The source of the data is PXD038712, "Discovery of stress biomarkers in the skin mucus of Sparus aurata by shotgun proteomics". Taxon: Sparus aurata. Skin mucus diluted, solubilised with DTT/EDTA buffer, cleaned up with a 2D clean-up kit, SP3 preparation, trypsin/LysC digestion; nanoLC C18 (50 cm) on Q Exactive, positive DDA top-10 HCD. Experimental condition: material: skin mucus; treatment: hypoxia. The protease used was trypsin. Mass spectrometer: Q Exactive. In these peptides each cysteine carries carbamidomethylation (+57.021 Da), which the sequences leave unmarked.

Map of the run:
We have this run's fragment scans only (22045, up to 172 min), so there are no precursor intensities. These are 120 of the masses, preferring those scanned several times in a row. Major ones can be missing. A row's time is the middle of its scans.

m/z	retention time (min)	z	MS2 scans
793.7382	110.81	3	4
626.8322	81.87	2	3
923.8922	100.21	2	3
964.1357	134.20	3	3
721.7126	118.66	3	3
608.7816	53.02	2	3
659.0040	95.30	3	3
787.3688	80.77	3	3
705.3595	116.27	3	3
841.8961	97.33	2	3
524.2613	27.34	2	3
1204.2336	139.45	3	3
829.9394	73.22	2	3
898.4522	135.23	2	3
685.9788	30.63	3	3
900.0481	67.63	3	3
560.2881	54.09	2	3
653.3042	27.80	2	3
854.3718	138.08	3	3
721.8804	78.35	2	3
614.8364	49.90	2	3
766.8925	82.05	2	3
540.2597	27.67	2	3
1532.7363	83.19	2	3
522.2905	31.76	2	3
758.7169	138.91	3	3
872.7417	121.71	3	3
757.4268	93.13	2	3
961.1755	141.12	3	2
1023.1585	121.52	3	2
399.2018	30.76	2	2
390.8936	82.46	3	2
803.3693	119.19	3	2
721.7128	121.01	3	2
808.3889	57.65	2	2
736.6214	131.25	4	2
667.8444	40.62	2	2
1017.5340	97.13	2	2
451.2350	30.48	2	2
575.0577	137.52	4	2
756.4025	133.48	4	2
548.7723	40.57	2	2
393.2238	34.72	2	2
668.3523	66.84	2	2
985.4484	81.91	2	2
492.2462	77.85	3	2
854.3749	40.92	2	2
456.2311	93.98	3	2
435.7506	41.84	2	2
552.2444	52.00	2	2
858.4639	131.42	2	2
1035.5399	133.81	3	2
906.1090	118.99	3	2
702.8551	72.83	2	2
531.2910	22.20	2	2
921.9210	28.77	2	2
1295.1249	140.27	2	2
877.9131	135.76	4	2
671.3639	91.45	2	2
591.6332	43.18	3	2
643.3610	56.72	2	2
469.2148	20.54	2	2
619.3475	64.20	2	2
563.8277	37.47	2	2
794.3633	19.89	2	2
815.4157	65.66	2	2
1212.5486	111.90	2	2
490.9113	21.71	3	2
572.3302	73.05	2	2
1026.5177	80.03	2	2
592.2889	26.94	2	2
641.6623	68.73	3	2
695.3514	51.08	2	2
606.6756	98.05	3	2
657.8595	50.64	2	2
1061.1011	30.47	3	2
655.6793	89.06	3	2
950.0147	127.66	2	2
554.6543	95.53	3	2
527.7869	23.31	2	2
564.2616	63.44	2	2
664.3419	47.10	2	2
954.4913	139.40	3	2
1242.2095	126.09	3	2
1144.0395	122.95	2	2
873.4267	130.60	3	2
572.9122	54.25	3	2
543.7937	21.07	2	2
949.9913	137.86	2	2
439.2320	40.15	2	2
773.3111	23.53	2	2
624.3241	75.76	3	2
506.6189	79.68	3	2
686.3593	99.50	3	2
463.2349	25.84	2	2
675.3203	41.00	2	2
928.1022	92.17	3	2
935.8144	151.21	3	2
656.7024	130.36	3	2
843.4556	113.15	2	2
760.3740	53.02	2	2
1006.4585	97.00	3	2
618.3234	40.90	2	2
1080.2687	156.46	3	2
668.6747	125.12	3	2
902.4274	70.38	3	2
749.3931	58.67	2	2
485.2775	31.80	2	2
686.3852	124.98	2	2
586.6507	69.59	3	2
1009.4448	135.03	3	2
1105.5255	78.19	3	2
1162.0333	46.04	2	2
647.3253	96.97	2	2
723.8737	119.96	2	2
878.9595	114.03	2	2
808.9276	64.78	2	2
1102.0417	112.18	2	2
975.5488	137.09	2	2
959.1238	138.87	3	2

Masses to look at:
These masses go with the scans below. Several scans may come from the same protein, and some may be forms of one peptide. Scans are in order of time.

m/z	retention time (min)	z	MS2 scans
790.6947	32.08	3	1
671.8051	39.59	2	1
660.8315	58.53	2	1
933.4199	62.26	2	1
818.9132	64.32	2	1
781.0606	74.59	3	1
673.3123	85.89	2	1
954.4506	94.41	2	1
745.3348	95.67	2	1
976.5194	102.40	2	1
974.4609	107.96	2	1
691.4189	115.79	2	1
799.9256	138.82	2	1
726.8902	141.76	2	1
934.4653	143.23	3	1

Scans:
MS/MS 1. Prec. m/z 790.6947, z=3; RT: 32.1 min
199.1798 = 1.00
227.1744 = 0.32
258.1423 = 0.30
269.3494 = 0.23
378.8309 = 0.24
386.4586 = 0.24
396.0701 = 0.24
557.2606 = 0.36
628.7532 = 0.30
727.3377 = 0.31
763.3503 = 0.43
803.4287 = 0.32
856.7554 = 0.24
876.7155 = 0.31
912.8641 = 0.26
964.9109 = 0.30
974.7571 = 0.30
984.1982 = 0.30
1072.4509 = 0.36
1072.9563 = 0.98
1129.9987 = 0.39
Suggested sequence: ILGSASSDDAPQDNPCQDRPAR (prob. 0.60)
Peaks accounted for: a2 at 199.1798 | y20^2+ at 1072.4509 | y9^2+ at 557.2606 | b2 at 227.1744 | y12^2+ at 727.3377 | y17^2+ at 964.9109 | LGS internal at 258.1423 | y16-NH3^2+ at 912.8641

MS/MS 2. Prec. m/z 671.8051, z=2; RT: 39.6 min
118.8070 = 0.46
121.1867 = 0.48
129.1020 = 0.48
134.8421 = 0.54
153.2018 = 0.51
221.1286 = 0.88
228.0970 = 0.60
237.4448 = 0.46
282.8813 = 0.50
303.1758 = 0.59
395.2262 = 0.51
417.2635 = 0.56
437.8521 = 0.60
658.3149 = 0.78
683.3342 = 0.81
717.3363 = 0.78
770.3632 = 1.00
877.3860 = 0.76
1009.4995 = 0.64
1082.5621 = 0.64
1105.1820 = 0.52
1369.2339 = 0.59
Suggested sequence: TGNNWSSSNFTK (prob. 0.90)
Peaks accounted for: y7 at 770.3632 | y6 at 683.3342 | y3 at 395.2262 | y1-H2O at 129.1020

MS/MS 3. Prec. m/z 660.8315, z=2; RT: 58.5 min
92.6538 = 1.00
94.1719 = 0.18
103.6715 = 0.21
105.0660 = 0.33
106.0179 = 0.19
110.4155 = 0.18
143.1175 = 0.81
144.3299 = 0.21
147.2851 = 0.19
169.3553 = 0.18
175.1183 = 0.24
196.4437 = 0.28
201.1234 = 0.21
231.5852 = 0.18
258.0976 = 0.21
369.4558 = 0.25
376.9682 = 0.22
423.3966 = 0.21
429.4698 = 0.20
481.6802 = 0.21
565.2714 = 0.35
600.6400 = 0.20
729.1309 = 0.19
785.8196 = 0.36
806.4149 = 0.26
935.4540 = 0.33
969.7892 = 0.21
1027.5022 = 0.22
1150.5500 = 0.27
Suggested sequence: GISQEQLNEFR (prob. 0.99)
Peaks accounted for: a2 at 143.1175 | y4 at 565.2714 | y7 at 935.4540 | y9 at 1150.5500 | y6 at 806.4149 | y1 at 175.1183

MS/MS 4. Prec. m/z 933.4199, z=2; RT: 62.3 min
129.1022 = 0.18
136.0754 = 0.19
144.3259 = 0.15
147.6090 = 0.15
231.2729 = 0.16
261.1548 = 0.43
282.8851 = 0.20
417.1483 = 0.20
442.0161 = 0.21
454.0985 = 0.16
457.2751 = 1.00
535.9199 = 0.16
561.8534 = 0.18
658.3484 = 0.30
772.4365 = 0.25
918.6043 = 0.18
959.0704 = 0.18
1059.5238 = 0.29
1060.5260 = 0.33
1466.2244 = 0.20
Suggested sequence: EDNGEYVCQLSNPVNK (prob. 0.90)
Peaks accounted for: y4 at 457.2751 | y2 at 261.1548 | y9 isotope at 1060.5260 | y6 at 658.3484 | y9 at 1059.5238 | Y immonium at 136.0754 | y1-H2O at 129.1022

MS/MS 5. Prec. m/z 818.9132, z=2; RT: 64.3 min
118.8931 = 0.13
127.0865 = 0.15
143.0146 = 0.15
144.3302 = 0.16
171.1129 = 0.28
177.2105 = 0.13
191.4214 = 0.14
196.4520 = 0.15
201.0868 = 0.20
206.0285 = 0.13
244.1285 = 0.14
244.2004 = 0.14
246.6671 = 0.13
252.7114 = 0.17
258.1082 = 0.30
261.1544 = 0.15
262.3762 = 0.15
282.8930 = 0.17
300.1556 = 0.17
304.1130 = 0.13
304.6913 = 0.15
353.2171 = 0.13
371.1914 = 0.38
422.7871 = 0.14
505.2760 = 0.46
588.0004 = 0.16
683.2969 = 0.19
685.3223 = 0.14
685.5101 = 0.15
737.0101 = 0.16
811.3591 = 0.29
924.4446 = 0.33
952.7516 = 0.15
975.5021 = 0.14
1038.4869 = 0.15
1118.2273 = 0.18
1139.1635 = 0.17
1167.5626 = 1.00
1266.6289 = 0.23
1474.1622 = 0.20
Suggested sequence: LGEAVGSVLQSCTTSK (prob. 0.90)
Peaks accounted for: y11 at 1167.5626 | b4 at 371.1914 | y8 at 924.4446 | GEA internal at 258.1082 | y7 at 811.3591 | b2 at 171.1129 | y12 at 1266.6289 | y6 at 683.2969 | b3 at 300.1556 | VGS internal at 244.1285

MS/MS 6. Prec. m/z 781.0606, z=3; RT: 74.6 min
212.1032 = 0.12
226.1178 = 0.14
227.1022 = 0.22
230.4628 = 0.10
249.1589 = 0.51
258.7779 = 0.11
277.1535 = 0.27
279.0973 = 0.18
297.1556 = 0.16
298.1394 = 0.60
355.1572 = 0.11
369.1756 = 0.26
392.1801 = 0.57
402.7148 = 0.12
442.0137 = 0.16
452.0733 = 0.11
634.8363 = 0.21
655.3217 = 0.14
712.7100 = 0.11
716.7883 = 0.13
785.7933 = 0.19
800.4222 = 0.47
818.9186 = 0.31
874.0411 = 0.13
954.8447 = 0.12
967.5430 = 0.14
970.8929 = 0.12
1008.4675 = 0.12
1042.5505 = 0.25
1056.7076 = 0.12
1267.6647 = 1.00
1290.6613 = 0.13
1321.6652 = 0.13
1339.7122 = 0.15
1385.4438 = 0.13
Suggested sequence: IYDLSNPEAAPQEISGHTSAIK (prob. 0.60)
Peaks accounted for: y12 at 1267.6647 | PEA internal at 298.1394 | b3 at 392.1801 | a2 at 249.1589 | y8 at 800.4222 | b2 at 277.1535 | PEAA internal at 369.1756 | y10 at 1042.5505 | PE internal at 227.1022 | YD internal at 279.0973 | APQ internal at 297.1556 | PQ internal at 226.1178 | y13-NH3 at 1321.6652 | NP internal at 212.1032 | PQE internal at 355.1572

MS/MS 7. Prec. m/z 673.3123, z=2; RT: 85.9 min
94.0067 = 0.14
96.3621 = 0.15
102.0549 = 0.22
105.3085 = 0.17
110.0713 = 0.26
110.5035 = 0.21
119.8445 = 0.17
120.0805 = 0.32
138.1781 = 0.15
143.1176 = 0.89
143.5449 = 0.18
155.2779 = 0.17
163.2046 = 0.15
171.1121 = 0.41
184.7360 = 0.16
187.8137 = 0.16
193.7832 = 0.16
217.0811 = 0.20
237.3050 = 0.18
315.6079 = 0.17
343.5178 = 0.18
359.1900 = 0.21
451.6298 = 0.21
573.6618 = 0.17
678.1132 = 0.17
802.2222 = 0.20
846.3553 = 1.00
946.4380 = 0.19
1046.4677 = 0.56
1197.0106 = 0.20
Suggested sequence: GLESISNFYCR (prob. 0.90)
Peaks accounted for: y6 at 846.3553 | a2 at 143.1176 | y8 at 1046.4677 | b2 at 171.1121 | F immonium at 120.0805 | E immonium at 102.0549 | ES internal at 217.0811

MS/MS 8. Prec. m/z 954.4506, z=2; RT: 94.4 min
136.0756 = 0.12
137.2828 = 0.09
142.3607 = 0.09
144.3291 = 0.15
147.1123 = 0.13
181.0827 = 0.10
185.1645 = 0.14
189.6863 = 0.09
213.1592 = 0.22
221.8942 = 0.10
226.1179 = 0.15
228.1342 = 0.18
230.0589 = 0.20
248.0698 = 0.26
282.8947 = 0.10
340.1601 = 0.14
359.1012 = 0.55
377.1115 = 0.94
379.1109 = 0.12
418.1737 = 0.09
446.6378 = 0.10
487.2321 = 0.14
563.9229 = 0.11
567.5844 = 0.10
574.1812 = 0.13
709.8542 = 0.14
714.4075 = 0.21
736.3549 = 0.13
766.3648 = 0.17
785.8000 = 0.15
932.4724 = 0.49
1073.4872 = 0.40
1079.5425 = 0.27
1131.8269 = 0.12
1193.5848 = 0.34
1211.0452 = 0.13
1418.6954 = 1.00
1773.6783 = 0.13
Suggested sequence: CSELPQNFPVTEEMVK (prob. 0.99)
Peaks accounted for: y12 at 1418.6954 | b3 at 377.1115 | b3-H2O at 359.1012 | y8 at 932.4724 | y10 at 1193.5848 | y9 at 1079.5425 | b2 at 248.0698 | b2-H2O at 230.0589 | PQ internal at 226.1179 | y12^2+ at 709.8542 | PQNF internal at 487.2321 | PQN internal at 340.1601 | y1 at 147.1123 | y6 at 736.3549

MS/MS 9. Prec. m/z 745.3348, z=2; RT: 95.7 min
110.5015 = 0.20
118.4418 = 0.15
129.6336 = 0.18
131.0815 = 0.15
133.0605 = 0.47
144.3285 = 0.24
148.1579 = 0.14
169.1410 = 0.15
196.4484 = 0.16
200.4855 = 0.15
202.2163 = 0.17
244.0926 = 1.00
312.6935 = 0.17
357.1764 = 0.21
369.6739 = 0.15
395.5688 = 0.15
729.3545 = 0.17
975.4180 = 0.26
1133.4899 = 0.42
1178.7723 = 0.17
Suggested sequence: DQLSADMYNFASK (prob. 0.90)
Peaks accounted for: b2 at 244.0926 | y10 at 1133.4899 | y8 at 975.4180 | b3 at 357.1764 | y6 at 729.3545

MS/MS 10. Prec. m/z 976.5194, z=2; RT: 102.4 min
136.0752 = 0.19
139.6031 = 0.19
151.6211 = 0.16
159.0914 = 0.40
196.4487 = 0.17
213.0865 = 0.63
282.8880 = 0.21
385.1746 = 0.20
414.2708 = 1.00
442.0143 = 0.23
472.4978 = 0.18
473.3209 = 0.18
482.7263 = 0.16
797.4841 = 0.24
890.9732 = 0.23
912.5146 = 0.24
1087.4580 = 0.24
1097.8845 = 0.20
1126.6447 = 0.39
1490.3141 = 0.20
Suggested sequence: TAPDPSASVTLDGVQVPLGK (prob. 0.90)
Peaks accounted for: y4 at 414.2708 | y11 at 1126.6447 | y8 at 797.4841 | y9 at 912.5146 | b4 at 385.1746

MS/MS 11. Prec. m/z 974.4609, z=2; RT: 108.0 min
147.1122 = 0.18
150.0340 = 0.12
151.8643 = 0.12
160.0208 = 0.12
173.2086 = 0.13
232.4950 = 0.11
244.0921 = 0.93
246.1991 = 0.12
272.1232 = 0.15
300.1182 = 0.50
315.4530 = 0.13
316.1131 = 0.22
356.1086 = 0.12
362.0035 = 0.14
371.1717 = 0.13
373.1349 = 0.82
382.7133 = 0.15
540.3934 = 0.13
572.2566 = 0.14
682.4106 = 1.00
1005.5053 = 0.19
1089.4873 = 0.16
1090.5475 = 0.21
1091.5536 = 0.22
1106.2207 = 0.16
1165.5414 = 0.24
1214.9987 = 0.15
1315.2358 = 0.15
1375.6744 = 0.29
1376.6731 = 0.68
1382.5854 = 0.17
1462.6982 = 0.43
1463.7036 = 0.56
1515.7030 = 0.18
Suggested sequence: DQEISPLCYCPPEVIK (prob. 0.99)
Peaks accounted for: y6 at 682.4106 | b2 at 244.0921 | b3 at 373.1349 | y12 isotope at 1463.7036 | y12 at 1462.6982 | y11 at 1375.6744 | y9 at 1165.5414 | y8 at 1005.5053 | y1 at 147.1122 | PLC internal at 371.1717 | b3-NH3 at 356.1086

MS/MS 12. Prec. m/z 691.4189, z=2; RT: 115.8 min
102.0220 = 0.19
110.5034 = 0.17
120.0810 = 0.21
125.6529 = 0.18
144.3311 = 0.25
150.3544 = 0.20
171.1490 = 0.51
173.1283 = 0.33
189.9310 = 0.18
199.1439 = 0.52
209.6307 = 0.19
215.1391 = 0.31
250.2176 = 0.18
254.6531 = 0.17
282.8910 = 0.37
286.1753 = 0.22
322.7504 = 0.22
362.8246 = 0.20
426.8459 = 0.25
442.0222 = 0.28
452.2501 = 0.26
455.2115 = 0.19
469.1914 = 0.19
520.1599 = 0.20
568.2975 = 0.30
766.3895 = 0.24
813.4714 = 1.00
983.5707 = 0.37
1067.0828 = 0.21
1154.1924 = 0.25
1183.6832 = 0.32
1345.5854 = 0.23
Suggested sequence: VVSIGIPVEELVK (prob. 0.90)
Peaks accounted for: y7 at 813.4714 | b2 at 199.1439 | a2 at 171.1490 | y9 at 983.5707 | y11 at 1183.6832 | PVEEL internal at 568.2975 | b3 at 286.1753 | PVEE internal at 455.2115

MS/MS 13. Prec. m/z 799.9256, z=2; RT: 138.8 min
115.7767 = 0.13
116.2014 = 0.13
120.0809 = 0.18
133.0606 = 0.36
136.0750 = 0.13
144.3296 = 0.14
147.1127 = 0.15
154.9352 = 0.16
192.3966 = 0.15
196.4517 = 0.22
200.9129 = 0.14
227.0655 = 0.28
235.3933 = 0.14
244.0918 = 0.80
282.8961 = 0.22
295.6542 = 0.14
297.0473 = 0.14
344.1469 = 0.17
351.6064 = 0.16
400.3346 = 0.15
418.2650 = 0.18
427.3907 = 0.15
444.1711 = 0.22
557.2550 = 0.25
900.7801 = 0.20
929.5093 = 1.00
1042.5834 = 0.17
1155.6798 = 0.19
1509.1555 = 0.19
Suggested sequence: DQAELLPEWVSLAK (prob. 0.90)
Peaks accounted for: y8 at 929.5093 | b2 at 244.0918 | b2-NH3 at 227.0655 | b5 at 557.2550 | b4 at 444.1711 | y10 at 1155.6798 | y4 at 418.2650 | y9 at 1042.5834 | y1 at 147.1127

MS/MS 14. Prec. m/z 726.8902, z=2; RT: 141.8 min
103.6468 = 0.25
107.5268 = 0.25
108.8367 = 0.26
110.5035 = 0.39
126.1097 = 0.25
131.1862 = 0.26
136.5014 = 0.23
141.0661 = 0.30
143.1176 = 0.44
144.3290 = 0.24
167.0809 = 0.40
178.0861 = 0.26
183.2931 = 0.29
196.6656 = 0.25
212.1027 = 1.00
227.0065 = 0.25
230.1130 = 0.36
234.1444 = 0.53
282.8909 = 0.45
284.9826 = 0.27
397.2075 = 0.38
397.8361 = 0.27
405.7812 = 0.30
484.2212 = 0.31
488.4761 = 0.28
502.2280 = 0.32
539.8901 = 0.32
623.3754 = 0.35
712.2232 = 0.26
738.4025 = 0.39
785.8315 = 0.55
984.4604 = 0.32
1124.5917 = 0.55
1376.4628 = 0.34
Suggested sequence: GTAVSLWDLLYSK (prob. 0.99)
Peaks accounted for: b3-H2O at 212.1027 | y9 at 1124.5917 | y2 at 234.1444 | y6 at 738.4025 | y3 at 397.2075 | b3 at 230.1130 | y5 at 623.3754 | SLWD internal at 502.2280 | b2-H2O at 141.0661

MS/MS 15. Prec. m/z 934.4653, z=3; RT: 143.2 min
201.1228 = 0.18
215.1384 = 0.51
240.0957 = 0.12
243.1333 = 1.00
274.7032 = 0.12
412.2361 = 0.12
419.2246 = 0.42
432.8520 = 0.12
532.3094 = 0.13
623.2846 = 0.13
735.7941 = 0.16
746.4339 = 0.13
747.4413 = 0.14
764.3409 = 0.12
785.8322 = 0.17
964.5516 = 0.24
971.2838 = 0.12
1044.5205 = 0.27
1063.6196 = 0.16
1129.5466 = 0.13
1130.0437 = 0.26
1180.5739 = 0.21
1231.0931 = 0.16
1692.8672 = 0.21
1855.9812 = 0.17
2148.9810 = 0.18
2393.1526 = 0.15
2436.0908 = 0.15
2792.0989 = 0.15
Suggested sequence: LEVTTGNMTYAGTFDHVFATLIGTGGK (prob. 0.90)
Peaks accounted for: b2 at 243.1333 | a2 at 215.1384 | y5 at 419.2246 | y22^2+ isotope at 1130.0437 | y10 at 964.5516 | VT internal at 201.1228 | y11 at 1063.6196 | y6 at 532.3094 | y22^2+ at 1129.5466 | y8 at 746.4339

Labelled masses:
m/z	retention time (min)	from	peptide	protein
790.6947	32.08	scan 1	ILGSASSDDAPQDNPCQDRPAR (uncertain)	SZRD1, if the peptide is right
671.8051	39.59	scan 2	TGNNWSSSNFTK	PARP1
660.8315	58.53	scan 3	GISQEQLNEFR	ACTN1
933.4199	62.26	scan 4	EDNGEYVCQLSNPVNK	Carcinoembryonic antigen-related cell adhesion molecule 20-like (A0A671TXM6)
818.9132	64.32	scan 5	LGEAVGSVLQSCTTSK	PHGDH
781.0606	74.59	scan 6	IYDLSNPEAAPQEISGHTSAIK (uncertain)	STRAP, if the peptide is right
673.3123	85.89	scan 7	GLESISNFYCR	Uncharacterized protein (A0A671WVG5)
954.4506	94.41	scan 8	CSELPQNFPVTEEMVK	Uncharacterized protein (A0A671WVG5)
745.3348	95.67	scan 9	DQLSADMYNFASK	arhgap17b
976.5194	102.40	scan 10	TAPDPSASVTLDGVQVPLGK	PARP1
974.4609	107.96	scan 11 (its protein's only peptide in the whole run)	DQEISPLCYCPPEVIK	MLKL (rests on one peptide)
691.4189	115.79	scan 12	VVSIGIPVEELVK	AARS
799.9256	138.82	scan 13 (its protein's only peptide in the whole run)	DQAELLPEWVSLAK	MMUT (rests on one peptide)
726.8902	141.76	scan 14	GTAVSLWDLLYSK	EPPK1
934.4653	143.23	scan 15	LEVTTGNMTYAGTFDHVFATLIGTGGK	Uncharacterized protein (A0A671WVG5)

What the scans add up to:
- Scans 2 and 10: 2 peptides of Poly [ADP-ribose] polymerase (PARP1, A0A671XE96). These scans cover residues 622-633 and 954-973 of its 1014 residues.
- Scans 7, 8 and 15: 3 peptides of Uncharacterized protein (LOC115573999, A0A671WVG5). These scans cover residues 62-88, 276-291 and 484-494 of its 695 residues.